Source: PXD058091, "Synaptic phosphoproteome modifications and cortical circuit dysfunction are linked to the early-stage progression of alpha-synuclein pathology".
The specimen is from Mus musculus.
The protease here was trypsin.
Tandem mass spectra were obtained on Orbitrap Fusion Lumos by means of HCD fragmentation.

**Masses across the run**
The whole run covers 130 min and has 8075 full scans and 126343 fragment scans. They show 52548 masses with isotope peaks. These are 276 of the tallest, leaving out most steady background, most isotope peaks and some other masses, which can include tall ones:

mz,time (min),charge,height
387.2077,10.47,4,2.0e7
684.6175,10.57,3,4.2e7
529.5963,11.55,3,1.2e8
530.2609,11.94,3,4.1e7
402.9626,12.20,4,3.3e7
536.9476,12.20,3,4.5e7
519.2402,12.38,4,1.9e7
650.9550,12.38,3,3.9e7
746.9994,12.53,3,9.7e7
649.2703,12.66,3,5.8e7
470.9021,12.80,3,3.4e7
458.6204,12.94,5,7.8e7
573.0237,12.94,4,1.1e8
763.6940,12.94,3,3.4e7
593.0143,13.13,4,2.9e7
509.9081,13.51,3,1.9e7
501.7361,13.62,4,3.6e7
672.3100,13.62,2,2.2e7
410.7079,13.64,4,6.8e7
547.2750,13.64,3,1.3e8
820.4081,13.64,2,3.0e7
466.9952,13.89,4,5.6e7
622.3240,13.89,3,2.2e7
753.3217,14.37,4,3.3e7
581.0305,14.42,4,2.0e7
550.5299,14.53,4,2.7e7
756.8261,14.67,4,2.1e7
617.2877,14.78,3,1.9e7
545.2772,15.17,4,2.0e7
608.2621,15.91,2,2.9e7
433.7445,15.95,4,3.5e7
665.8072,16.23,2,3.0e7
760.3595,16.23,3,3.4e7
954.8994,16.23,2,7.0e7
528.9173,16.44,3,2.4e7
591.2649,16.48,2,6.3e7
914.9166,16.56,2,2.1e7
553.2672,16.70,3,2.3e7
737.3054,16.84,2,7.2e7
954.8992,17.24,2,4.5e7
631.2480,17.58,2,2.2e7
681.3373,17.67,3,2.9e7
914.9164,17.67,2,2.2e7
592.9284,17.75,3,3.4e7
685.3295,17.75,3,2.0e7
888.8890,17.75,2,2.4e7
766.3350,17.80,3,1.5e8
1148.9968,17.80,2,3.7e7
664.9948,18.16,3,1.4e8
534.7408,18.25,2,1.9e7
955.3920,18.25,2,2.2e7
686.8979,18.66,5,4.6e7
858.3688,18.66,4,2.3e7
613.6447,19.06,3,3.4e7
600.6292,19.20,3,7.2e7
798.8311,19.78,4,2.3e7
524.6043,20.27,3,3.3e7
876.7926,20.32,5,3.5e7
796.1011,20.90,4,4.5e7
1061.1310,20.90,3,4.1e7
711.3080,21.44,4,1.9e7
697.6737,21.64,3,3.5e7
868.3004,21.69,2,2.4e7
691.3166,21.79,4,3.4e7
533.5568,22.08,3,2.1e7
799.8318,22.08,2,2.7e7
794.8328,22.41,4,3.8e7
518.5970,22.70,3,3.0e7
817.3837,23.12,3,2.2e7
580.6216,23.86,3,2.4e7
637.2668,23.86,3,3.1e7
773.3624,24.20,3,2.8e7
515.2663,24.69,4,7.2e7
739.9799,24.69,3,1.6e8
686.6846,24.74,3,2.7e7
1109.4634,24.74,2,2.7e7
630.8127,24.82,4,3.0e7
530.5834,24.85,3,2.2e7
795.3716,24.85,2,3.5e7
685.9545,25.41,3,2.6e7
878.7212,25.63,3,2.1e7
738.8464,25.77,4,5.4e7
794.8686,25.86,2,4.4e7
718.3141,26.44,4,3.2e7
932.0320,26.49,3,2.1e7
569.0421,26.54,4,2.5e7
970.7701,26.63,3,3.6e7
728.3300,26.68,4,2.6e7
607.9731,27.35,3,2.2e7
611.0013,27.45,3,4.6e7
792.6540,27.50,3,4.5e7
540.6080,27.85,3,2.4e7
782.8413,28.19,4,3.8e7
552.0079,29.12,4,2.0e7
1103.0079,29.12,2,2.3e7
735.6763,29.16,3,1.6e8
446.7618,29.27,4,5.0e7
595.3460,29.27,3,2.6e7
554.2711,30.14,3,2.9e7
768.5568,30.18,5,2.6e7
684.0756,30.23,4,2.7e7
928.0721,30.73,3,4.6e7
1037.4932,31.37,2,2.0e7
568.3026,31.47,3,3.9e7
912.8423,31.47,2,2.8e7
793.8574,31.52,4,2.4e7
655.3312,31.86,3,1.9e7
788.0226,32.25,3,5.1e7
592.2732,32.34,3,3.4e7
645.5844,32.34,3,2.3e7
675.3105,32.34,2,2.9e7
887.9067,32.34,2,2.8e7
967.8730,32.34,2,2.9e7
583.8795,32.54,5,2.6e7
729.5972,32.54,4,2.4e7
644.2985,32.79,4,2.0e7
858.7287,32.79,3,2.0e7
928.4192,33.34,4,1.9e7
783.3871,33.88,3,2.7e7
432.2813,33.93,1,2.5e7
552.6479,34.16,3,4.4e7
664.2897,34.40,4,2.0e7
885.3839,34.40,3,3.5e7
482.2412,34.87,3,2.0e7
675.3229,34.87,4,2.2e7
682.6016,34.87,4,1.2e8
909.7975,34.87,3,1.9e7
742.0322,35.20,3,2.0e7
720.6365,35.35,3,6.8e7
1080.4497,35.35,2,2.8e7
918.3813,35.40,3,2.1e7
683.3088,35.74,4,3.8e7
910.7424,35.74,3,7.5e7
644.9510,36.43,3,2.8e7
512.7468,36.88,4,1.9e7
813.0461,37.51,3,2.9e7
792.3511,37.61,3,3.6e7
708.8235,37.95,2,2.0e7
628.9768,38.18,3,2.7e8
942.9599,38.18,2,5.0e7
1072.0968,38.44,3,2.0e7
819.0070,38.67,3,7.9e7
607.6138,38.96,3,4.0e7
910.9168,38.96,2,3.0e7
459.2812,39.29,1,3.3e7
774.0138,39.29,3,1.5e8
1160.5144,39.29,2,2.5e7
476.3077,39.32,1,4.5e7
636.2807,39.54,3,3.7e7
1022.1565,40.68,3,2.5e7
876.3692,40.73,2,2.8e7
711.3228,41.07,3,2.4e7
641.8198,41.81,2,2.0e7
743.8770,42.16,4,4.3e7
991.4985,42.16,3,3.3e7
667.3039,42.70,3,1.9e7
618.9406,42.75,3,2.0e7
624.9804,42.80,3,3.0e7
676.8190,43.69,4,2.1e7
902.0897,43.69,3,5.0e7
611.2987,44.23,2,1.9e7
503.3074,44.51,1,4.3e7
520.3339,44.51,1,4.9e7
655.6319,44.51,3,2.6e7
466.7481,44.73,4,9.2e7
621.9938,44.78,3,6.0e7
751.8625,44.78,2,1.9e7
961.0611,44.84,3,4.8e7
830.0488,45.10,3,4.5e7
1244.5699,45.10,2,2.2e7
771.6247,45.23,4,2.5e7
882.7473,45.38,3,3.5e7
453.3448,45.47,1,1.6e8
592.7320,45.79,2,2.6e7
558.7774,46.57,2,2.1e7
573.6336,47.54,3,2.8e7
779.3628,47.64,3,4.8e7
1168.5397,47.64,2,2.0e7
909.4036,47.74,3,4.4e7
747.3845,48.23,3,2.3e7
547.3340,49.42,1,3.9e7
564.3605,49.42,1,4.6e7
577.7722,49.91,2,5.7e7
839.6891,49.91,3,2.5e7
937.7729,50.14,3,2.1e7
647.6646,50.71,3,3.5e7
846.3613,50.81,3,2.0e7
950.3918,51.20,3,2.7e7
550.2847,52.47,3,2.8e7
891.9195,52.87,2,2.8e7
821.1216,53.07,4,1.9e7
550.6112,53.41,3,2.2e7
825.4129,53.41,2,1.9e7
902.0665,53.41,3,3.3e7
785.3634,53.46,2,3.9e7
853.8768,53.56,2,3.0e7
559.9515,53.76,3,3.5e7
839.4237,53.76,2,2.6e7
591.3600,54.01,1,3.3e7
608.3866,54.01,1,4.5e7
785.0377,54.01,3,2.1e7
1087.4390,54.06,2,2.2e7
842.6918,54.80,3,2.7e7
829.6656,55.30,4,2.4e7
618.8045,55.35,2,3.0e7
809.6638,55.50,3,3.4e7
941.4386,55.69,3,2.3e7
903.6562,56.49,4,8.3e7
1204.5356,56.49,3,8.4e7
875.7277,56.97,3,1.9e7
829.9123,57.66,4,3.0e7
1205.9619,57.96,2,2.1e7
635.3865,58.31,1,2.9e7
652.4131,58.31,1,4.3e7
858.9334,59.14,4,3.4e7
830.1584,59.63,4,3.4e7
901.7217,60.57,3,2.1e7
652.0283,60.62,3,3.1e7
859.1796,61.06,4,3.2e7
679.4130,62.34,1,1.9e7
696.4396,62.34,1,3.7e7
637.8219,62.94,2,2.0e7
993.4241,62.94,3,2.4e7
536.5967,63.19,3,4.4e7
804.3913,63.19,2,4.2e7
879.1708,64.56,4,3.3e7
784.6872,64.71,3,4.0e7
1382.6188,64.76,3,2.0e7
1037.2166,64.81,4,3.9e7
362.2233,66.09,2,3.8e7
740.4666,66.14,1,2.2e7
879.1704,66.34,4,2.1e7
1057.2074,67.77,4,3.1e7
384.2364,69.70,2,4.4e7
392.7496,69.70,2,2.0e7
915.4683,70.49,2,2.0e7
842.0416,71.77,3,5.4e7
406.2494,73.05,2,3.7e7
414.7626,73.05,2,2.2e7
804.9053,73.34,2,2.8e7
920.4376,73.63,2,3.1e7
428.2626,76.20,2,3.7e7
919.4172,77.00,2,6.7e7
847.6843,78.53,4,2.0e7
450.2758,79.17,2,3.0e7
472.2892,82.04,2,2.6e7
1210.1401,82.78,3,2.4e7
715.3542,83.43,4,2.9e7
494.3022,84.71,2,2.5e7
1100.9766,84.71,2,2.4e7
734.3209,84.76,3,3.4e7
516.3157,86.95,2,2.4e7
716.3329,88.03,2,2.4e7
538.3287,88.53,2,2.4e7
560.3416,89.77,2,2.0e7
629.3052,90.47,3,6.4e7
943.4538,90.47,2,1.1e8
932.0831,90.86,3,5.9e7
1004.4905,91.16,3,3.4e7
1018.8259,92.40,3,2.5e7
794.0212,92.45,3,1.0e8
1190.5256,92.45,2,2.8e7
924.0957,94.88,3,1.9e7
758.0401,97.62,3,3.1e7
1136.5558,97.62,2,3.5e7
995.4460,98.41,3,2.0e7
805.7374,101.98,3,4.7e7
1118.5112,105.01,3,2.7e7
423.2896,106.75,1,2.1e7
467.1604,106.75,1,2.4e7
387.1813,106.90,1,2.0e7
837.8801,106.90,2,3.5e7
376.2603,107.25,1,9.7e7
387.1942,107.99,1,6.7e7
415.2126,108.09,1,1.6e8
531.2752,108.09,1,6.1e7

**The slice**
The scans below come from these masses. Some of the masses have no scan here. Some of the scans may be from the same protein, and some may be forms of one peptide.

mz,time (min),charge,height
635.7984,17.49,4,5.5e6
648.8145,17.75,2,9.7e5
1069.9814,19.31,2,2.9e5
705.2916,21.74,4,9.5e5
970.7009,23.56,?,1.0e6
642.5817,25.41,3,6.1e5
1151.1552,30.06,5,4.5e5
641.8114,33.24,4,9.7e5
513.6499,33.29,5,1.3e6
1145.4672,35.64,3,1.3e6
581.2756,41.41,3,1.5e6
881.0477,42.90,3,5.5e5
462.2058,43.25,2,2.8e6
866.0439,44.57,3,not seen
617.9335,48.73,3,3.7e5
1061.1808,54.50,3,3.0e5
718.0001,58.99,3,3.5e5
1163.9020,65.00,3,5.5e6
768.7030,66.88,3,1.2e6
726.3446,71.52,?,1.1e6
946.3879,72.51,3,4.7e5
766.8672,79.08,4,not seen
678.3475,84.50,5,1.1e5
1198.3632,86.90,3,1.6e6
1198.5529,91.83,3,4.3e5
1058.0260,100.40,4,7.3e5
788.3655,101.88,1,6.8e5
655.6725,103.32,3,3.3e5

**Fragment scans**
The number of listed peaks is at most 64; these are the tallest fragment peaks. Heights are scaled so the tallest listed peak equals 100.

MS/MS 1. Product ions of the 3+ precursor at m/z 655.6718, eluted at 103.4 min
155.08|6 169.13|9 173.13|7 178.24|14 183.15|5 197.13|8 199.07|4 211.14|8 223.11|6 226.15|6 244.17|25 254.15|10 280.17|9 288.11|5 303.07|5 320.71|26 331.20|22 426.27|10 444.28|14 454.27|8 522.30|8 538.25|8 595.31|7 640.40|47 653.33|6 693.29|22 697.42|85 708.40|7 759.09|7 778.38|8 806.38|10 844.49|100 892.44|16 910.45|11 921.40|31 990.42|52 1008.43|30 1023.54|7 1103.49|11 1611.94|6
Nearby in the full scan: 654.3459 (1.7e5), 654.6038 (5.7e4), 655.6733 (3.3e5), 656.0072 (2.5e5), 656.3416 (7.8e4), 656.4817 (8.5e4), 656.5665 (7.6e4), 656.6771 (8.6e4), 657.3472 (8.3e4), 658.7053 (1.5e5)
Peak annotations: 844.49 (y8); 697.42 (y7); 990.42 (b9-18); 640.40 (y6); 921.40 (b8); 1008.43 (b9); 320.71 (y6^2); 244.17 (y2); 331.20 (y3); 693.29 (b6); 444.28 (y4); 910.45 (b9-98); 426.27 (y4-18); 254.15 (internal GPV); 806.38 (b7); 280.17 (b3-98); 169.13 (internal PV-28); 211.14 (b2); 778.38 (a7); 197.13 (internal PV); 1023.54 (b10-98); 595.31 (b6-98); 155.08 (internal GP); 226.15 (y2-18); 183.15 (a2)
Interpretation: LPS(ph)ISDLDSIFGPVLSPK 65%; LPSIS(ph)DLDSIFGPVLSPK 30%
Positional isomers that this scan does not fully resolve.
Protein: SH3-containing GRB2-like protein 3-interacting protein 1 (Sgip1, Q8VD37)

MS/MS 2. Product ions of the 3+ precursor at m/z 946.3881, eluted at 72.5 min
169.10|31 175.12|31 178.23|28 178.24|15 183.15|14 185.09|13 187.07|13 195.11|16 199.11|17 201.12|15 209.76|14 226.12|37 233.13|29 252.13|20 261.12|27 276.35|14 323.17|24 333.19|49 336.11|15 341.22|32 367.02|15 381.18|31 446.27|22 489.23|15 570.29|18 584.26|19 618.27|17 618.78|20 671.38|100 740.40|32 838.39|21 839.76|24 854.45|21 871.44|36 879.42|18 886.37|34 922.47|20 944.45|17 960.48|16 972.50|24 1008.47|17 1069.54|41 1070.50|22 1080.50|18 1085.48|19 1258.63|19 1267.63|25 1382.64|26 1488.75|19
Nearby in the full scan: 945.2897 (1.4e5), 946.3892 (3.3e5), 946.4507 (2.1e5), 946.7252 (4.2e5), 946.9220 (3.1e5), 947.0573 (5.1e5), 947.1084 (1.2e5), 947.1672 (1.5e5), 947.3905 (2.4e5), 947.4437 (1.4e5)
Peak annotations: 671.38 (y6); 333.19 (y3); 1069.54 (y10-98); 226.12 (internal PQ); 871.44 (y8-98); 886.37 (b9); 740.40 (y7-98); 381.18 (b4); 175.12 (y1); 233.13 (internal PY-28); 261.12 (internal PY); 972.50 (y9-98); 446.27 (y4); 838.39 (y7); 618.78 (y11-98^2); 252.13 (b3); 584.26 (y10^2); 199.11 (internal PT); 195.11 (internal PP); 201.12 (internal LS); 489.23 (internal PYID)
Interpretation: GPPEGSETMPYIDES(ph)PTMS(ph)PQLSAR 80%; GPPEGSET(ph)MPYIDESPTMS(ph)PQLSAR 5%; GPPEGS(ph)ETMPYIDESPTMS(ph)PQLSAR 5%; GPPEGSETMPY(ph)IDESPTMS(ph)PQLSAR 5%
Positional isomers that this scan does not fully resolve.
Protein: Active breakpoint cluster region-related protein (Abr, Q5SSL4)

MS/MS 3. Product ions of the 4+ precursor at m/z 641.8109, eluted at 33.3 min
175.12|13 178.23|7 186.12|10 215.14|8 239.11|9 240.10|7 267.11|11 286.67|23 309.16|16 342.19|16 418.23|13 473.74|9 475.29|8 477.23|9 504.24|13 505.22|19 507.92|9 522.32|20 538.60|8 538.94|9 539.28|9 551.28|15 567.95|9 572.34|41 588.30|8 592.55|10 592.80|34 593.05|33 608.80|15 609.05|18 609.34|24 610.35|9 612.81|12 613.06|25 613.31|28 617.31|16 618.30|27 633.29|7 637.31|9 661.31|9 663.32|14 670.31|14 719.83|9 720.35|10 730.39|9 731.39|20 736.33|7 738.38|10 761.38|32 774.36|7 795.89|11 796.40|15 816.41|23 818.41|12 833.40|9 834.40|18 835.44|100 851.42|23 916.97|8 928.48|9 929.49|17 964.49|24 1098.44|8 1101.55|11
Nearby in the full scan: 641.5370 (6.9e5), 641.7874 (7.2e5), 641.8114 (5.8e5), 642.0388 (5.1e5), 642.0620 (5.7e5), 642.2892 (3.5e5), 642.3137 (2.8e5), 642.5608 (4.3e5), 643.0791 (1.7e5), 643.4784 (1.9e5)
Peak annotations: 835.44 (y7); 761.38 (y13^2); 618.30 (b5-17); 964.49 (y8); 816.41 (b14-98^2); 522.32 (y4); 731.39 (b6-17); 309.16 (b5-18^2); 796.40 (y14-98^2 isotope); 551.28 (y9^2); 663.32 (y11^2); 504.24 (b4-18); 418.23 (y7^2); 175.12 (y1); 795.89 (y14-98^2); 1101.55 (y9); 267.11 (internal HE); 507.92 (y13^3); 239.11 (b2-18); 637.31 (p-18^4); 473.74 (y8-18^2); 240.10 (b2-17)
Interpretation: QQQHLLQS(ph)PVSHHEPESPHLR 99%
Protein: Brefeldin A-inhibited guanine nucleotide-exchange protein 1 (Arfgef1, G3X9K3)

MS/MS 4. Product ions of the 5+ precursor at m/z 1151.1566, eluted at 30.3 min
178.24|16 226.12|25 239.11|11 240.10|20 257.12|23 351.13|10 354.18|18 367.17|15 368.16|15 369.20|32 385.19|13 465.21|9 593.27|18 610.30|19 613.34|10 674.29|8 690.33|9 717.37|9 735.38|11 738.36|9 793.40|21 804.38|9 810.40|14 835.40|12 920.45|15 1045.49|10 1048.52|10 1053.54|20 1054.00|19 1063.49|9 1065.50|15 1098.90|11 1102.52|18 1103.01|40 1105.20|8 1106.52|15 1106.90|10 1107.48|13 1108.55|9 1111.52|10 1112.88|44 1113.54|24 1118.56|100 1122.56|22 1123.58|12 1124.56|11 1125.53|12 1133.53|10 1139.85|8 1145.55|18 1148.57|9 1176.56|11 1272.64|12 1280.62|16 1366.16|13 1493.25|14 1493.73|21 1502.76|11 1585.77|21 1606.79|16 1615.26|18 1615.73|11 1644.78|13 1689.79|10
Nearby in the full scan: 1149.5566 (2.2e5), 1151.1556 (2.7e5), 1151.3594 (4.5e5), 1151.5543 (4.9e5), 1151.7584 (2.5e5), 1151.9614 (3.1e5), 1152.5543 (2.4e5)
Peak annotations: nothing assigned
Interpretation: unassigned

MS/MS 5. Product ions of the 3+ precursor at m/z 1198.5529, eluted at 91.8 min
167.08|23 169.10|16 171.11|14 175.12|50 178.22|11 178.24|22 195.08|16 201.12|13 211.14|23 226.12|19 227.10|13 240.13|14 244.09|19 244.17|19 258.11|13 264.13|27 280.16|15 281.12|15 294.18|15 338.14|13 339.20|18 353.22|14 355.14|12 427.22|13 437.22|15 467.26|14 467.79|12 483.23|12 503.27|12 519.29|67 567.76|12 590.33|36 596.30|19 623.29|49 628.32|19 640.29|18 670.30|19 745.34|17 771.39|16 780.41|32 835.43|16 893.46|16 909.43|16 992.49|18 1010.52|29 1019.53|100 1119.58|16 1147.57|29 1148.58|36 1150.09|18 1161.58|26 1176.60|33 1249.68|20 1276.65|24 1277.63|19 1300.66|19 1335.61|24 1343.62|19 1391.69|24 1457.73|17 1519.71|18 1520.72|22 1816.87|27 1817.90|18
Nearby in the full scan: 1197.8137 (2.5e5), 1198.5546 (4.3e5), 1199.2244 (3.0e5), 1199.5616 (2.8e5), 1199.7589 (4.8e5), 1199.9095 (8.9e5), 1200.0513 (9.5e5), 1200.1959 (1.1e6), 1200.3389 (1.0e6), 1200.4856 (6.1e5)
Peak annotations: 1019.53 (y8); 175.12 (y1); 623.29 (y4); 1148.58 (y9 isotope); 1147.57 (y9); 1816.87 (y15); 1276.65 (y10); 1520.72 (y12 isotope); 670.30 (internal PTVENE); 1519.71 (y12); 745.34 (b8-98); 835.43 (y6); 437.22 (y3); 427.22 (internal PTVE)
Interpretation: AESTS(ph)SISSTNSLSAATTPTVENEQPSLVWFDR isolated at M+1 20%; AES(ph)TSSISSTNSLSAATTPTVENEQPSLVWFDR isolated at M+1 15%; AESTSS(ph)ISSTNSLSAATTPTVENEQPSLVWFDR isolated at M+1 15%; AEST(ph)SSISSTNSLSAATTPTVENEQPSLVWFDR isolated at M+1 10%
Positional isomers that this scan does not fully resolve.
Protein: a variant or close relative of SH3-containing GRB2-like protein 3-interacting protein 1 (Sgip1, Q8VD37), if the peptide is right

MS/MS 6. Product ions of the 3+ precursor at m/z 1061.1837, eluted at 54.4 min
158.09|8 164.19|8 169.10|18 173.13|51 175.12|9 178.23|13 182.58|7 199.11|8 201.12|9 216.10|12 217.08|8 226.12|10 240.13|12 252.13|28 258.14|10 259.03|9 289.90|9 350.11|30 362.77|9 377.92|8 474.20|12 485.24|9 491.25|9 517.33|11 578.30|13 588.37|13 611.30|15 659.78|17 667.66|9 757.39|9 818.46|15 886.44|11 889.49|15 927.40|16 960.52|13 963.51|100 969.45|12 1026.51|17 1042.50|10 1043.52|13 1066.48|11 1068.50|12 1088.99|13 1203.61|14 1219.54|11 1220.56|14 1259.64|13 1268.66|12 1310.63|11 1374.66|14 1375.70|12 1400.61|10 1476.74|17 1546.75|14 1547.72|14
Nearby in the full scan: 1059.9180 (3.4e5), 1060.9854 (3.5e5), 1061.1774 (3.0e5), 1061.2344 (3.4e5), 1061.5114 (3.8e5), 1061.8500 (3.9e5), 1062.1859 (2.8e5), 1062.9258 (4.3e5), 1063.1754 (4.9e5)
Peak annotations: 173.13 (a2); 350.11 (internal PAT(ph)); 889.49 (y8); 818.46 (y7); 1546.75 (y15); 1203.61 (y11); 1374.66 (y13); 588.37 (y5); 960.52 (y9); 517.33 (y4); 258.14 (y2-18); 201.12 (b2)
Interpretation: TVPAT(ph)PPRTGS(ph)PLTVATGNDQAATEAKIEK 55%; TVPATPPRT(ph)GS(ph)PLTVATGNDQAATEAKIEK 10%; TVPAT(ph)PPRT(ph)GSPLTVATGNDQAATEAKIEK 5%; TVPAT(ph)PPRTGSPLT(ph)VATGNDQAATEAKIEK 5%
Positional isomers that this scan does not fully resolve.
Protein: SH3-containing GRB2-like protein 3-interacting protein 1 (Sgip1, Q8VD37), if the peptide is right

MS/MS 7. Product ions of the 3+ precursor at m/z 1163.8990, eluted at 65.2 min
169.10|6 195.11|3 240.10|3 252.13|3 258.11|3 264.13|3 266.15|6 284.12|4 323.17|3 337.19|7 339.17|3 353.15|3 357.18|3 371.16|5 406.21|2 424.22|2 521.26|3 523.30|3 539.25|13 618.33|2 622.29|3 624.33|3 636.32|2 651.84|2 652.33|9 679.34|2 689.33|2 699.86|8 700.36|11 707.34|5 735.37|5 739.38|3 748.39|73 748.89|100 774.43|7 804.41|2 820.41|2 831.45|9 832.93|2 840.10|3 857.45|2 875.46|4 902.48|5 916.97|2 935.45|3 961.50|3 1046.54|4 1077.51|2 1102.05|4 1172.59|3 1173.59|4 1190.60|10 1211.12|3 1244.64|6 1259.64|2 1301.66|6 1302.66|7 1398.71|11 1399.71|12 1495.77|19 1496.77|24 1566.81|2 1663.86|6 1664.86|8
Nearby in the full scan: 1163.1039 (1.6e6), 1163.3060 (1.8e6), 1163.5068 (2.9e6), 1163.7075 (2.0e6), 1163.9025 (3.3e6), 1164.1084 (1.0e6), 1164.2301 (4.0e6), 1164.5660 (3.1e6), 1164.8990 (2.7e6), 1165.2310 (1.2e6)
Peak annotations: 748.89 (y17^2 isotope); 748.39 (y17^2); 1496.77 (y17 isotope); 1495.77 (y17); 539.25 (internal PPAASD); 1399.71 (y16 isotope); 1398.71 (y16); 700.36 (y16^2 isotope); 1190.60 (b12-98); 831.45 (y9); 1664.86 (y19 isotope); 699.86 (y16^2); 774.43 (y8); 337.19 (internal PPAA); 1302.66 (y15 isotope); 1301.66 (y15); 1244.64 (y14); 1663.86 (y19); 266.15 (internal PPA); 371.16 (internal PADS); 902.48 (y10); 1046.54 (y12); 875.46 (b9-98); 284.12 (internal PAD); 523.30 (y5); 339.17 (b3-18); 258.11 (b2); 252.13 (internal PPG); 323.17 (internal APPG); 357.18 (b3); 739.38 (y17-18^2); 240.10 (b2-18); 1566.81 (y18); 406.21 (internal PGPPG); 424.22 (internal PPAAS)
Interpretation: EQVVT(ph)PPAASDIPADSPAPAPPGPTGSAGPPGPPGPR 65%; EQVVTPPAASDIPADS(ph)PAPAPPGPTGSAGPPGPPGPR 20%
Positional isomers that this scan does not fully resolve.
Protein: SH3-containing GRB2-like protein 3-interacting protein 1 (Sgip1, Q8VD37)

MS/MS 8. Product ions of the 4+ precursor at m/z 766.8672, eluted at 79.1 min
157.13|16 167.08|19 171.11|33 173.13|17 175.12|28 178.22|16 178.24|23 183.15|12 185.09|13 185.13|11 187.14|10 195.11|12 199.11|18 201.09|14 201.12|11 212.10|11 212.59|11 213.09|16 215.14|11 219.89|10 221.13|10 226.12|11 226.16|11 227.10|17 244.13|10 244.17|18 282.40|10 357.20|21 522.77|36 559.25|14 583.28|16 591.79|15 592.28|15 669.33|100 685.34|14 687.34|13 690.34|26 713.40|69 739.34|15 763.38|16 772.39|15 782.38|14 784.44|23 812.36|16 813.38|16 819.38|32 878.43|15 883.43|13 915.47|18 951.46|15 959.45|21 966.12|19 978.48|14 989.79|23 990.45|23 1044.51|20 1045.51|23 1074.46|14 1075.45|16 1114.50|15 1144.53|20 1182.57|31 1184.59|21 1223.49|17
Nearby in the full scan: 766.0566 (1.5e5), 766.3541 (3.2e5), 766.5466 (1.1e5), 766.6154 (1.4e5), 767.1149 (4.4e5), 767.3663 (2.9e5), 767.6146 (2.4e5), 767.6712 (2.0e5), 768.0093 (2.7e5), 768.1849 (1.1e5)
Peak annotations: 522.77 (y9^2); 171.11 (b2); 819.38 (y7); 175.12 (y1); 690.34 (y6); 1045.51 (y9 isotope); 959.45 (y16^2); 1044.51 (y9); 772.39 (b7-17); 1074.46 (y18^2)
Interpretation: VAEQTFIKDDY(ph)LETLSSPKEC(cam)GLGQR 30%; VAEQTFIKDDYLETLSS(ph)PKEC(cam)GLGQR 25%; VAEQTFIKDDYLET(ph)LSSPKEC(cam)GLGQR 15%; VAEQTFIKDDYLETLS(ph)SPKEC(cam)GLGQR 15%
Positional isomers that this scan does not fully resolve.
Protein: SH3-containing GRB2-like protein 3-interacting protein 1 (Sgip1, Q8VD37)

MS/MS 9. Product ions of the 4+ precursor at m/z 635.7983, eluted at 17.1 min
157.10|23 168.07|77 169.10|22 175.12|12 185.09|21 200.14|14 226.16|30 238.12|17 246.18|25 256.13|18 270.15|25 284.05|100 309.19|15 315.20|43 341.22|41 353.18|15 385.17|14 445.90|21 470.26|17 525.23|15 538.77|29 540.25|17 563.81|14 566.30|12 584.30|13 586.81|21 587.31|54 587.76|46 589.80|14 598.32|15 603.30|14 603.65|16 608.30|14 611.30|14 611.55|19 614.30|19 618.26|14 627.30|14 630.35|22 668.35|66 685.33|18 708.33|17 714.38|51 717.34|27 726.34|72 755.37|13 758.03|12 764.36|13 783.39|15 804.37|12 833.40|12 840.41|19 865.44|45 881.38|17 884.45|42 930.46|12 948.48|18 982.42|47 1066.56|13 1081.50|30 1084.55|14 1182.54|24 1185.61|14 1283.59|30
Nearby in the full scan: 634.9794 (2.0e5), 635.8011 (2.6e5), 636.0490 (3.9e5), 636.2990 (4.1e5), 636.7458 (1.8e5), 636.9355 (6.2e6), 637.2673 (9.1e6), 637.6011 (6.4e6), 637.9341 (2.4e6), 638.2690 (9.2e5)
Peak annotations: 726.34 (y14^2); 714.38 (y7); 982.42 (y9); 315.20 (y3); 884.45 (y9-98); 1283.59 (y12); 1081.50 (y10); 717.34 (y14-18^2); 270.15 (internal PAT); 1182.54 (y11); 611.55 (p-98^4 isotope); 470.26 (internal PATTV); 881.38 (y8); 353.18 (internal SPPA); 200.14 (y2-18); 611.30 (p-98^4); 1185.61 (y12-98)
Interpretation: SGAPS(ph)PLSKSPPATTVTS(ph)PNSTPAK 45%; SGAPSPLSKS(ph)PPATTVTS(ph)PNSTPAK 30%; SGAPSPLS(ph)KSPPATTVTS(ph)PNSTPAK 10%
Positional isomers that this scan does not fully resolve.
Protein: a variant or close relative of Clathrin coat assembly protein AP180 (Snap91, Q61548)

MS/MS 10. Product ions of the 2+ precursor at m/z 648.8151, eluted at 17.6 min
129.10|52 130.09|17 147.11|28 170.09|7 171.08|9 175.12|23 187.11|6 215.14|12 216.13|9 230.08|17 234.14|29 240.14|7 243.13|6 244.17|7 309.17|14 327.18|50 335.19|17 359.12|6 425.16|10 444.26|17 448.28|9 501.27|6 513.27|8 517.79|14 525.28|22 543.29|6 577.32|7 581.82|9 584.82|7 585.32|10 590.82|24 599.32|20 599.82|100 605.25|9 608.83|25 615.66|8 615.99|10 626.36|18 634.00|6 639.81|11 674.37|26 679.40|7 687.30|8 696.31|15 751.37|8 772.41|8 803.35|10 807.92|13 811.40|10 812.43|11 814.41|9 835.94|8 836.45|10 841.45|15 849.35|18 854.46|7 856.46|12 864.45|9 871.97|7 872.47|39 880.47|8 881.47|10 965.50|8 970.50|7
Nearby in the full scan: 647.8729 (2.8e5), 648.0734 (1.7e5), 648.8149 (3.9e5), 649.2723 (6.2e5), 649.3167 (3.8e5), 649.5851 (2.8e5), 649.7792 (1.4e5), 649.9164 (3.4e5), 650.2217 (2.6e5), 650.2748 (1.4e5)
Peak annotations: 599.82 (p-98^2); 129.10 (y1-18); 327.18 (b3-98); 872.47 (y8); 234.14 (y2); 147.11 (y1); 674.37 (y6); 525.28 (b5-98); 849.35 (b7); 335.19 (y3); 130.09 (y1-17); 215.14 (internal LT); 639.81 (p-18^2); 425.16 (b3); 448.28 (y4); 605.25 (b5-18); 864.45 (b8-98); 216.13 (y2-18); 751.37 (b7-98); 965.50 (b9-98); 577.32 (y5); 854.46 (y8-18); 243.13 (internal EL)
Interpretation: RST(ph)PTPELTSK 70%; RS(ph)TPTPELTSK 30%
Positional isomers that this scan does not fully resolve.
Protein: SH3-containing GRB2-like protein 3-interacting protein 1 (Sgip1, Q8VD37)

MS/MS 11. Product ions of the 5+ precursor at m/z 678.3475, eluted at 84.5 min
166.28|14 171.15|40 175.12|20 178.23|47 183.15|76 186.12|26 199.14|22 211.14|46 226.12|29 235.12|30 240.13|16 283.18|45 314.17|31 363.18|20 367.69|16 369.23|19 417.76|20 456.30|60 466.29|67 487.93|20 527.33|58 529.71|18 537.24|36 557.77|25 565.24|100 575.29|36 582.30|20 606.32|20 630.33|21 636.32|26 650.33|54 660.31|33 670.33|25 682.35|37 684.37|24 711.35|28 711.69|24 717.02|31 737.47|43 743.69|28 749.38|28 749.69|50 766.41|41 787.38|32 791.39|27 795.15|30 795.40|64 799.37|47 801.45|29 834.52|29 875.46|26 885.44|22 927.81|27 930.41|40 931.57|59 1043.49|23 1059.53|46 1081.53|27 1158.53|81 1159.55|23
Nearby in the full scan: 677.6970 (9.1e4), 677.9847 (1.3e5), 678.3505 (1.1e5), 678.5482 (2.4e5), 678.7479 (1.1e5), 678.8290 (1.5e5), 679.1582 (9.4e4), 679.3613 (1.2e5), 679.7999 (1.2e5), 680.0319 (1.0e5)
Peak annotations: 183.15 (a2); 466.29 (y9^2); 456.30 (y4); 931.57 (y9); 527.33 (y5); 211.14 (b2); 283.18 (internal PGK); 737.47 (y7); 834.52 (y8); 1081.53 (y10-17); 175.12 (y1); 417.76 (y8^2); 369.23 (y7^2)
Interpretation: LPPGKPGVGDVSRPFS(ph)PPIHSSS(ph)PPPIAPLAR 15%; LPPGKPGVGDVSRPFS(ph)PPIHS(ph)SSPPPIAPLAR 15%; LPPGKPGVGDVS(ph)RPFS(ph)PPIHSSSPPPIAPLAR 10%
Positional isomers that this scan does not fully resolve.
Protein: SH3-containing GRB2-like protein 3-interacting protein 1 (Sgip1, Q8VD37), if the peptide is right

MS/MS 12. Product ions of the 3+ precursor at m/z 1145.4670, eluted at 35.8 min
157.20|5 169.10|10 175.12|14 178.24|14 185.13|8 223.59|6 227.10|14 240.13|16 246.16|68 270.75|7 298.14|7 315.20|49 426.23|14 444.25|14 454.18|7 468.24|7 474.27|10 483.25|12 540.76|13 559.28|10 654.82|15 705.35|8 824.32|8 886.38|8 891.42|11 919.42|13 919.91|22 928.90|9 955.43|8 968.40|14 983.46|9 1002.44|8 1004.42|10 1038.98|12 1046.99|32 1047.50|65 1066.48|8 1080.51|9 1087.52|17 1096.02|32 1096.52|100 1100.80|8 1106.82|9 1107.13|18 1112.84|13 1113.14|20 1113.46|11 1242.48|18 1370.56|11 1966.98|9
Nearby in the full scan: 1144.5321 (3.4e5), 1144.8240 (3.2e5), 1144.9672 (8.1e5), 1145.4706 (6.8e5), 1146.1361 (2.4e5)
Peak annotations: 246.16 (y2); 654.82 (y11^2); 175.12 (y1); 540.76 (y9^2); 483.25 (y8^2); 891.42 (y15^2); 474.27 (y4); 1080.51 (y9); 983.46 (y17-98^2); 824.32 (b9)
Interpretation: EGEAAGGDHETESTS(ph)DKETDIDDRYGDLDAR 50%; EGEAAGGDHETES(ph)TSDKETDIDDRYGDLDAR 15%; EGEAAGGDHET(ph)ESTSDKETDIDDRYGDLDAR 15%; EGEAAGGDHETEST(ph)SDKETDIDDRYGDLDAR 10%
Positional isomers that this scan does not fully resolve.
Protein: Phosphatidate cytidylyltransferase 1 (Cds1, P98191)

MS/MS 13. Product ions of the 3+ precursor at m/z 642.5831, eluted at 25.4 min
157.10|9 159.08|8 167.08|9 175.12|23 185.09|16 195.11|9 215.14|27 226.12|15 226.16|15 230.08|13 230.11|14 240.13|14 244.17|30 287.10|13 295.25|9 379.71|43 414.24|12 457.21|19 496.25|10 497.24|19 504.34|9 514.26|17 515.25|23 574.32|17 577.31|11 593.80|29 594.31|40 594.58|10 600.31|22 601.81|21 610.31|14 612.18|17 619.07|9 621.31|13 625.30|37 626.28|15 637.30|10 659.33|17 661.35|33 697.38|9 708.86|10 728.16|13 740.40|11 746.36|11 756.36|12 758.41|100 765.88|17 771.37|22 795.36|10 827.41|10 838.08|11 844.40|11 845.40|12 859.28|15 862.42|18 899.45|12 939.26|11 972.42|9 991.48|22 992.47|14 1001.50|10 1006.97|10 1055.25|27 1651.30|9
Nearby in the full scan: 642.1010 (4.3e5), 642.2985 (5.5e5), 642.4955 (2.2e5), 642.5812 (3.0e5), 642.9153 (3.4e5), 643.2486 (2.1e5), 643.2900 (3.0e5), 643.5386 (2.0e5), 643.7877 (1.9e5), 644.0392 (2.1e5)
Peak annotations: 758.41 (y7); 379.71 (y7^2); 661.35 (y6); 244.17 (y2); 1055.25 (b8); 574.32 (y5); 226.16 (y2-18); 230.11 (b2); 740.40 (y7-18)
Interpretation: TQS(ph)S(ph)SC(cam)EDLPSTTQPK 25%; TQSS(ph)S(ph)C(cam)EDLPSTTQPK 25%; TQS(ph)SS(ph)C(cam)EDLPSTTQPK 25%
Positional isomers that this scan does not fully resolve.
Protein: Isoform 3 of Peripheral plasma membrane protein CASK (Cask, O70589-3), if the peptide is right

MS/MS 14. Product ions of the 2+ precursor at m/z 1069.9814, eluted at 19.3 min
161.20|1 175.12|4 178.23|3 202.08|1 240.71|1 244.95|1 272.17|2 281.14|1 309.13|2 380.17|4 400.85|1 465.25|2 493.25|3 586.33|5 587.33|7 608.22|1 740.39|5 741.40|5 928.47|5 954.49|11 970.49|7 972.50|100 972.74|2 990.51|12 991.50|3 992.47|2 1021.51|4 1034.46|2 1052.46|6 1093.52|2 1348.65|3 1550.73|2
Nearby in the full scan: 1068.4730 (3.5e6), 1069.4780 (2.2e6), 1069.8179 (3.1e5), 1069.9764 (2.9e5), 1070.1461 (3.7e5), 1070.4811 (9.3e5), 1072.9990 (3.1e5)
Peak annotations: 740.39 (y6); 380.17 (b5); 175.12 (y1); 1348.65 (y13-17); 493.25 (b6); 992.47 (y20-98^2); 309.13 (b4); 1093.52 (y10-17); 465.25 (a6); 272.17 (y2); 281.14 (a4)
Interpretation: GGHGAINS(ph)PSAPDASPPHHPR 45%; GGHGAINSPSAPDAS(ph)PPHHPR 30%; GGHGAINSPS(ph)APDASPPHHPR 10%
Positional isomers that this scan does not fully resolve.
Protein: non-specific serine/threonine protein kinase (Lmtk3, A0A3B2WCD2)

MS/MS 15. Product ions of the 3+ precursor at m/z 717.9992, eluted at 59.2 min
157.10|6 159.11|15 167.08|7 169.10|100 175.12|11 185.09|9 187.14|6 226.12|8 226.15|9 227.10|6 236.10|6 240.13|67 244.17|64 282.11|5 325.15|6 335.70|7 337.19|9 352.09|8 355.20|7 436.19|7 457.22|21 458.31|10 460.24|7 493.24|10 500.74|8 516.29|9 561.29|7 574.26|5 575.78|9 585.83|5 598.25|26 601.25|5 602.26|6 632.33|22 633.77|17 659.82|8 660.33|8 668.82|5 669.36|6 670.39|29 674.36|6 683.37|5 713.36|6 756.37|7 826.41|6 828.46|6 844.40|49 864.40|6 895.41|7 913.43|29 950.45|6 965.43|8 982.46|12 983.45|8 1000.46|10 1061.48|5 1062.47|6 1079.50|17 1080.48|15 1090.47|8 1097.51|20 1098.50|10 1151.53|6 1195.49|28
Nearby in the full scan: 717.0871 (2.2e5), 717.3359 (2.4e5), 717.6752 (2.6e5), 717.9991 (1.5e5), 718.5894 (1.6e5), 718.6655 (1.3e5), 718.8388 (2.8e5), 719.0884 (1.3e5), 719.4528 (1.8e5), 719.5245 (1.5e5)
Peak annotations: 169.10 (b2-18); 670.39 (y6); 159.11 (a2); 982.46 (b9-98); 175.12 (y1); 458.31 (y4); 335.70 (y6^2); 756.37 (b7-98); 828.46 (y8); 574.26 (b5)
Interpretation: SVSYHLS(ph)PEENSAPDALVR isolated at M+1 65%
Protein: Protein phosphatase 1 regulatory subunit 16A (Ppp1r16a, Q923M0), if the peptide is right

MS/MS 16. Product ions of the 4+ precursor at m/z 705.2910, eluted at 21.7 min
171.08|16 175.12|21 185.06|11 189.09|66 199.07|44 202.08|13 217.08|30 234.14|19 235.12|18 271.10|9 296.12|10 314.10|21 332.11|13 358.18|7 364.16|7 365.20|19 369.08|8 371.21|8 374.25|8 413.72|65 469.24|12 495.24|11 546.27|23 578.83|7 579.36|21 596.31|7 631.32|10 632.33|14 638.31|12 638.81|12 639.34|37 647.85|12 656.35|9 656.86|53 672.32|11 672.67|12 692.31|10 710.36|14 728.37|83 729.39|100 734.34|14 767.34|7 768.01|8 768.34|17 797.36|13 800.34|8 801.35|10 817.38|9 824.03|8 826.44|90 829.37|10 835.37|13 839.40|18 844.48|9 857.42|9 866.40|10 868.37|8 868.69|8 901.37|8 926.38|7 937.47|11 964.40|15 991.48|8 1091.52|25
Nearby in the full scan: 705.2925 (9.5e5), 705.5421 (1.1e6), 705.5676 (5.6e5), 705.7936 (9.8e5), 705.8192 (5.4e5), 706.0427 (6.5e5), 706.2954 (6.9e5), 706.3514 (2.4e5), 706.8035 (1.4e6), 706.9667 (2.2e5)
Peak annotations: 728.37 (y6); 189.09 (a2); 199.07 (b2-18); 217.08 (b2); 1091.52 (y9); 546.27 (y9^2); 314.10 (b3-18); 234.14 (y2); 839.40 (y7-18); 710.36 (y6-18); 332.11 (b3); 638.81 (y11^2 isotope); 638.31 (y11^2); 495.24 (internal PPYH); 631.32 (y5); 692.31 (y18^3); 857.42 (y7); 371.21 (y3); 358.18 (internal PPY); 364.16 (internal PHE)
Interpretation: DTDSTGS(ph)PDRDGMQPSPHEPPYHSK 75%; DTDS(ph)TGSPDRDGMQPSPHEPPYHSK 5%; DTDST(ph)GSPDRDGMQPSPHEPPYHSK 5%
Positional isomers that this scan does not fully resolve.
Protein: SH3-containing GRB2-like protein 3-interacting protein 1 (Sgip1, Q8VD37)

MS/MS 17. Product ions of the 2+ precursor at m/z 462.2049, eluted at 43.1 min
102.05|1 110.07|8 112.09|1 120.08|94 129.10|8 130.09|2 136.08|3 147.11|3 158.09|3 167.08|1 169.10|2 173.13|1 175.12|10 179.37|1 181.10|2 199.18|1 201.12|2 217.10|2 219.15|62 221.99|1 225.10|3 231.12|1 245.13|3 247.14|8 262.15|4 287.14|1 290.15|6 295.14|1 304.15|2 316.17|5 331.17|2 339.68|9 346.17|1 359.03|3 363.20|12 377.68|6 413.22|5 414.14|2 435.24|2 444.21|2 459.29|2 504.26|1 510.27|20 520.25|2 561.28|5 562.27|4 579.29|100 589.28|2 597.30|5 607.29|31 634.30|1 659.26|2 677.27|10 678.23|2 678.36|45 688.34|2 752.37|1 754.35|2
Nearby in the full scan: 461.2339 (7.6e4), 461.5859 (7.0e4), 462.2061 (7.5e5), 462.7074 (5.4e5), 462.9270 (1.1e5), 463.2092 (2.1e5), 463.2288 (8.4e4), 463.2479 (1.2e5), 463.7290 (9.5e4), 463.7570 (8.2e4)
Peak annotations: 579.29 (y5-98); 120.08 (immonium F); 219.15 (a2); 678.36 (y6-98); 510.27 (y4); 363.20 (y3); 677.27 (y5); 175.12 (y1); 339.68 (y6-98^2); 247.14 (b2); 290.15 (y5-98^2); 413.22 (p-98^2); 316.17 (b3-98); 262.15 (y2); 158.09 (y1-17); 245.13 (y2-17); 659.26 (y5-18); 414.14 (b3); 112.09 (immonium R-17); 346.17 (y3-17)
Interpretation: FVS(ph)FTSR 99%
Protein: Ephexin-1 (Ngef, Q8CHT1)

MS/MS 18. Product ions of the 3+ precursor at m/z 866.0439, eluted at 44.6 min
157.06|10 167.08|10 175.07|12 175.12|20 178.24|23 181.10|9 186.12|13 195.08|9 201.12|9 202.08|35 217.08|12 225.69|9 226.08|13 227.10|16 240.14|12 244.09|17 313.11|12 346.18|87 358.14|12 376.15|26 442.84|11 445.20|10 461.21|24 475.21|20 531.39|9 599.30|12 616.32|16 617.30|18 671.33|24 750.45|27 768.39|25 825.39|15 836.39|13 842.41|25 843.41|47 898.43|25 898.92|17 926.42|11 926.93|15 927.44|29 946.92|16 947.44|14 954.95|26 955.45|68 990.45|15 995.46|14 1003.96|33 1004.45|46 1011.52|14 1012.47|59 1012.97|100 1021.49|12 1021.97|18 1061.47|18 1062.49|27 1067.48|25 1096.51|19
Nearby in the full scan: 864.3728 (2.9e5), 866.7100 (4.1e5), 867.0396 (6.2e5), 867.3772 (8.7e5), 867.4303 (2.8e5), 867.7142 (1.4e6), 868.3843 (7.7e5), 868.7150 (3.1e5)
Peak annotations: 1012.97 (y19-98^2 isotope); 346.18 (y3); 955.45 (y18-98^2); 1012.47 (y19-98^2); 843.41 (y8); 1004.45 (y18^2); 202.08 (internal SN); 927.44 (y17-98^2 isotope); 376.15 (b4); 898.43 (y16-98^2); 671.33 (y12-98^2); 461.21 (y4); 475.21 (b5); 175.12 (y1); 617.30 (y6); 1061.47 (y19^2); 244.09 (b3-18); 227.10 (internal PE); 825.39 (y8-18); 926.93 (y17-98^2); 175.07 (b2); 358.14 (b4-18); 157.06 (b2-18)
Interpretation: SSSNVNGGPELDRC(cam)LS(ph)PEGVN(deam)GNR 90%
Protein: Serine/threonine-protein kinase DCLK2 (Dclk2, Q6PGN3)

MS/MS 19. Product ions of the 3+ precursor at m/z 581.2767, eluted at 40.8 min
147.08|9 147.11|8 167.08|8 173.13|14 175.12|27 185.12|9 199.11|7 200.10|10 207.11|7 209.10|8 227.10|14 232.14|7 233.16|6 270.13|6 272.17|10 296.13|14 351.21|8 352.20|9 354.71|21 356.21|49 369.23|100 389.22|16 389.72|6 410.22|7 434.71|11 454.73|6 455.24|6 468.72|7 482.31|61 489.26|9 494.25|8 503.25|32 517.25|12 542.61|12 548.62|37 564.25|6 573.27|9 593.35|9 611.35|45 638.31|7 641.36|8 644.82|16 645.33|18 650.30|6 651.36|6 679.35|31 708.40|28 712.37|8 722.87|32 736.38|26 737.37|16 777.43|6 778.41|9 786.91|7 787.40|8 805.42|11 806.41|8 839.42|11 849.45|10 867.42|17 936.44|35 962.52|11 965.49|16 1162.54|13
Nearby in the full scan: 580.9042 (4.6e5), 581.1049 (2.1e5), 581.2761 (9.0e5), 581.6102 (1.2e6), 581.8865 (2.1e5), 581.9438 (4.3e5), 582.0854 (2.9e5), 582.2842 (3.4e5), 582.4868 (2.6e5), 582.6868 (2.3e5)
Peak annotations: 369.23 (y3); 482.31 (y4); 356.21 (b3); 611.35 (y5); 548.62 (p-98^3); 936.44 (b9-98); 722.87 (y13-98^2); 679.35 (b6); 708.40 (y6); 175.12 (y1); 736.38 (b7); 354.71 (y6^2); 645.33 (y12-98^2 isotope); 867.42 (b8); 644.82 (y12-98^2); 965.49 (y9-98); 389.22 (y7-98^2); 227.10 (internal PE); 1162.54 (b11-98); 517.25 (b10-98^2); 839.42 (a8); 272.17 (y2); 200.10 (b2); 185.12 (y3^2); 593.35 (y5-18); 352.20 (y3-17); 787.40 (y14-98^2 isotope); 351.21 (y3-18); 199.11 (internal PE-28); 638.31 (b12-98^2); 786.91 (y14-98^2); 468.72 (b9-98^2); 777.43 (y7-98); 651.36 (a6)
Interpretation: AQRPPEGMS(ph)PELPPR 99%
Protein: non-specific serine/threonine protein kinase (Lmtk3, A0A3B2WCD2)

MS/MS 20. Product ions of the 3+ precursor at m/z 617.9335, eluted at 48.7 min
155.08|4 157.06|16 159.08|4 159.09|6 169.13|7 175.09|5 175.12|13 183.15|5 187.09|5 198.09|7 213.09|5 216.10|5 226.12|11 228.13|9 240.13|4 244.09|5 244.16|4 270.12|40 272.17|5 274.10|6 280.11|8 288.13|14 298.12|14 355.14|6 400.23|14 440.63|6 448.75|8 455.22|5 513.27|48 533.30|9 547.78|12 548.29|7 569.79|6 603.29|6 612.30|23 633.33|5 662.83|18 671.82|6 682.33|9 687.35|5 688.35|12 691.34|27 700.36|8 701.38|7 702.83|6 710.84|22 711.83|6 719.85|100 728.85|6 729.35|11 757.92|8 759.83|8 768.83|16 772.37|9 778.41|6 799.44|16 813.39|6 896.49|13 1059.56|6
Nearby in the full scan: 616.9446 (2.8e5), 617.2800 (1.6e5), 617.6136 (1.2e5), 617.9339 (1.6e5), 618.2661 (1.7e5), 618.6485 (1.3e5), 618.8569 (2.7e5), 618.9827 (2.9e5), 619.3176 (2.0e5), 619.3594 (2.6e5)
Peak annotations: 719.85 (y14-98^2); 513.27 (y9^2); 691.34 (y13-98^2); 612.30 (y11-98^2); 662.83 (y12-98^2); 768.83 (y14^2); 400.23 (y4); 298.12 (b2-18); 288.13 (a2); 175.12 (y1); 547.78 (y10-98^2); 226.12 (internal AGP); 772.37 (y7); 759.83 (y14-18^2); 198.09 (internal GGT-18); 159.09 (immonium W); 355.14 (b3-18); 216.10 (internal GGT); 272.17 (y2); 159.08 (internal GT); 155.08 (internal GP)
Interpretation: EWGGTES(ph)PRGWEAGPR 99%
Protein: non-specific serine/threonine protein kinase (Lmtk3, A0A3B2WCD2)

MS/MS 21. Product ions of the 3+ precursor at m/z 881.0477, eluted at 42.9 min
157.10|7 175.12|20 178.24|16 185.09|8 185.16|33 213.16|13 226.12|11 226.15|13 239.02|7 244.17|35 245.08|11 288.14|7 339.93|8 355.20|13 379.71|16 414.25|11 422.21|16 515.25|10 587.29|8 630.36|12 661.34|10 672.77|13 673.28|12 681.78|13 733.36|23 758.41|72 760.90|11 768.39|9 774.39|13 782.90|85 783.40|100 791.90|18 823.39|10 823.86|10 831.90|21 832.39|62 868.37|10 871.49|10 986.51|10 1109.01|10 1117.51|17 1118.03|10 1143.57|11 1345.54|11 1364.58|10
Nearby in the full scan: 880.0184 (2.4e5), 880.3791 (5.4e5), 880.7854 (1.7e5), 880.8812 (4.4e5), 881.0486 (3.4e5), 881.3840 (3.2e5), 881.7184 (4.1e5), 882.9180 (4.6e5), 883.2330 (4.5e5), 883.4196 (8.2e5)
Peak annotations: 758.41 (y7); 244.17 (y2); 185.16 (a2); 379.71 (y7^2); 226.15 (y2-18); 355.20 (y3-17); 213.16 (b2); 986.51 (y9); 823.86 (y15-98^2); 871.49 (y8); 515.25 (internal PSTTQ); 661.34 (y6)
Interpretation: IVPS(ph)YRTQS(ph)SSC(cam)EDLPSTTQPK 10%; IVPS(ph)YRTQSSS(ph)C(cam)EDLPSTTQPK 10%; IVPS(ph)YRTQSS(ph)SC(cam)EDLPSTTQPK 10%; IVPSYRTQS(ph)S(ph)SC(cam)EDLPSTTQPK 10%
Positional isomers that this scan does not fully resolve.
Protein: Isoform 3 of Peripheral plasma membrane protein CASK (Cask, O70589-3), if the peptide is right

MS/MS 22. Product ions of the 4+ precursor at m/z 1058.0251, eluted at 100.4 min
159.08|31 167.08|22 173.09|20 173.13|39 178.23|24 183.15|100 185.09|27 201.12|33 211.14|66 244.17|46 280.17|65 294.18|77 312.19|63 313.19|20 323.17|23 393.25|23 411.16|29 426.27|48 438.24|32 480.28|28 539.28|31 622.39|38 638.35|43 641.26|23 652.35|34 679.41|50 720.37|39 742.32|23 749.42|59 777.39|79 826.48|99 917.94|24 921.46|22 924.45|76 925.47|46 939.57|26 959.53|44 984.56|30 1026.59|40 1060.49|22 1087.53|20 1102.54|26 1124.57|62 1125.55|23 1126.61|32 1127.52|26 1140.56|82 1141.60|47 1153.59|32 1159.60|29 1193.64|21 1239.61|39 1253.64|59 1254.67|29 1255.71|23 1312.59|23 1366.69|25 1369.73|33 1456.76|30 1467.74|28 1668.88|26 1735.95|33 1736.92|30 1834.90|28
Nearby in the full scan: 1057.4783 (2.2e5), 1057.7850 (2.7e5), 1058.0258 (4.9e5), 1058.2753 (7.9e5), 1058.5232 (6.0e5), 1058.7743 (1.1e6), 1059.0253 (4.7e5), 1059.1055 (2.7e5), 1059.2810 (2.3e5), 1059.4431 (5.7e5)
Peak annotations: 826.48 (y8-98); 777.39 (y7); 294.18 (internal PLT-18); 924.45 (y8); 312.19 (internal PLT); 1124.57 (y10); 679.41 (y7-98); 426.27 (y4-98); 244.17 (y2); 638.35 (b7-98); 1026.59 (y10-98); 1239.61 (y11); 720.37 (y6); 622.39 (y6-98); 1369.73 (y13-98); 438.24 (b5-98); 159.08 (b2); 539.28 (b6-98); 1456.76 (y14-98); 411.16 (y3); 1159.60 (y21-17^2); 1834.90 (y17-17); 939.57 (y9-98); 917.94 (y17-17^2); 313.19 (y3-98)
Interpretation: TGS(ph)PLTVATGNDQAATEAKIEKLPSISDLDSIFGPVLS(ph)PK isolated at M+1 55%; TGSPLT(ph)VATGNDQAATEAKIEKLPSISDLDSIFGPVLS(ph)PK isolated at M+1 10%; TGSPLTVAT(ph)GNDQAATEAKIEKLPSISDLDSIFGPVLS(ph)PK isolated at M+1 5%; TGSPLTVATGNDQAAT(ph)EAKIEKLPSISDLDSIFGPVLS(ph)PK isolated at M+1 5%
Positional isomers that this scan does not fully resolve.
Protein: SH3-containing GRB2-like protein 3-interacting protein 1 (Sgip1, Q8VD37), if the peptide is right

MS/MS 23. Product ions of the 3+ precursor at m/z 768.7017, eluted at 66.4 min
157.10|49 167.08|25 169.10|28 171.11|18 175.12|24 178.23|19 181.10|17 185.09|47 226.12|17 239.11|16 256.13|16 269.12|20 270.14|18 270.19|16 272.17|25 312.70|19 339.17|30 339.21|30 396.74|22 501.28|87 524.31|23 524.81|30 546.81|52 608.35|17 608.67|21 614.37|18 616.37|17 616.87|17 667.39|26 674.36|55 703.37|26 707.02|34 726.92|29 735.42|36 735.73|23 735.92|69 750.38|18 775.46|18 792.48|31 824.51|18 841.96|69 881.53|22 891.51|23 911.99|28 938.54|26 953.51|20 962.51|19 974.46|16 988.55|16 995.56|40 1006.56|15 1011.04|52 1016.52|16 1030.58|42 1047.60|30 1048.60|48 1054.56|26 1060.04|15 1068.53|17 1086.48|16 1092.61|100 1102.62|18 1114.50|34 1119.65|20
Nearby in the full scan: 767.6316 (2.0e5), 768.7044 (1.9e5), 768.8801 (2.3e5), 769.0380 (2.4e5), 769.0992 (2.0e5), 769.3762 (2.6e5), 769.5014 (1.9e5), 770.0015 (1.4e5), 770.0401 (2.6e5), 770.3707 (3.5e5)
Peak annotations: 1092.61 (y12); 501.28 (y5); 546.81 (y12^2); 995.56 (y11); 1114.50 (b12-98); 339.21 (b3-98); 938.54 (y10); 175.12 (y1); 881.53 (y9); 269.12 (internal PGGG); 614.37 (y6); 824.51 (y8); 270.14 (internal PTA); 1016.52 (b23-98^2); 270.19 (b2)
Interpretation: RLS(ph)PPGGSGS(ph)GVPGGGPLLPTAGR 40%; RLS(ph)PPGGS(ph)GSGVPGGGPLLPTAGR 25%; RLSPPGGS(ph)GS(ph)GVPGGGPLLPTAGR 20%
Positional isomers that this scan does not fully resolve.
Protein: Neuroligin-2 (Nlgn2, Q69ZK9)

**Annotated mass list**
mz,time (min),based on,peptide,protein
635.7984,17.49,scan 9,SGAPS(ph)PLSKSPPATTVTS(ph)PNSTPAK (site uncertain),a variant or close relative of Snap91
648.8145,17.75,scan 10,RST(ph)PTPELTSK (site uncertain),Sgip1
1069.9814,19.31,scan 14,GGHGAINS(ph)PSAPDASPPHHPR (site uncertain),Lmtk3
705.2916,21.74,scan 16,DTDSTGS(ph)PDRDGMQPSPHEPPYHSK (site uncertain),Sgip1
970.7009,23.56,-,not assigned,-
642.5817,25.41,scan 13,TQS(ph)S(ph)SC(cam)EDLPSTTQPK (only a guess),"Cask, if the peptide is right"
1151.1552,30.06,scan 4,not assigned,-
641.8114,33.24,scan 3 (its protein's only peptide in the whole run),QQQHLLQS(ph)PVSHHEPESPHLR,Arfgef1 (rests on one peptide)
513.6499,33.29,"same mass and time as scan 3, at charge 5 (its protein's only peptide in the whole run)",QQQHLLQS(ph)PVSHHEPESPHLR,Arfgef1 (rests on one peptide)
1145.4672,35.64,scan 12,EGEAAGGDHETESTS(ph)DKETDIDDRYGDLDAR (site uncertain),Cds1
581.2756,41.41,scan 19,AQRPPEGMS(ph)PELPPR,Lmtk3
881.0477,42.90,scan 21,IVPS(ph)YRTQS(ph)SSC(cam)EDLPSTTQPK (only a guess),"Cask, if the peptide is right"
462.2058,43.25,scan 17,FVS(ph)FTSR,Ngef
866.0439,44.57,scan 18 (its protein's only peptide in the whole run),SSSNVNGGPELDRC(cam)LS(ph)PEGVN(deam)GNR,Dclk2 (rests on one peptide)
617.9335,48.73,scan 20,EWGGTES(ph)PRGWEAGPR,Lmtk3
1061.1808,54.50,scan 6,TVPAT(ph)PPRTGS(ph)PLTVATGNDQAATEAKIEK (uncertain),"Sgip1, if the peptide is right"
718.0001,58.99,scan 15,SVSYHLS(ph)PEENSAPDALVR isolated at M+1 (uncertain),"Ppp1r16a, if the peptide is right"
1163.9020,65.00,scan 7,EQVVT(ph)PPAASDIPADSPAPAPPGPTGSAGPPGPPGPR (site uncertain),Sgip1
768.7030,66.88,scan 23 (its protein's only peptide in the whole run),RLS(ph)PPGGSGS(ph)GVPGGGPLLPTAGR (site uncertain),Nlgn2 (rests on one peptide)
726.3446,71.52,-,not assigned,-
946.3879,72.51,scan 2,GPPEGSETMPYIDES(ph)PTMS(ph)PQLSAR (site uncertain),Abr
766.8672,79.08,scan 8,VAEQTFIKDDY(ph)LETLSSPKEC(cam)GLGQR (site uncertain),Sgip1
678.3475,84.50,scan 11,LPPGKPGVGDVSRPFS(ph)PPIHSSS(ph)PPPIAPLAR (only a guess),"Sgip1, if the peptide is right"
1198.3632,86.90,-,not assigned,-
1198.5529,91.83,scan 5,AESTS(ph)SISSTNSLSAATTPTVENEQPSLVWFDR isolated at M+1 (only a guess),"a variant or close relative of Sgip1, if the peptide is right"
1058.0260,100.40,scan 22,TGS(ph)PLTVATGNDQAATEAKIEKLPSISDLDSIFGPVLS(ph)PK isolated at M+1 (uncertain),"Sgip1, if the peptide is right"
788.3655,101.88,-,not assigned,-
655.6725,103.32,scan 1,LPS(ph)ISDLDSIFGPVLSPK (site uncertain),Sgip1

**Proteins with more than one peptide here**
- Scans 1, 7, 8, 10 and 16: 5 peptides of SH3-containing GRB2-like protein 3-interacting protein 1 (Sgip1, Q8VD37). These scans cover residues 21-45, 178-188, 285-302, 331-367 and 382-407 of its 806 residues. Scans 5, 6, 11 and 22 may belong here too.
- Scans 14, 19 and 20: 3 peptides of non-specific serine/threonine protein kinase (Lmtk3, A0A3B2WCD2). These scans cover residues 224-238, 1013-1028 and 1287-1307 of its 1446 residues.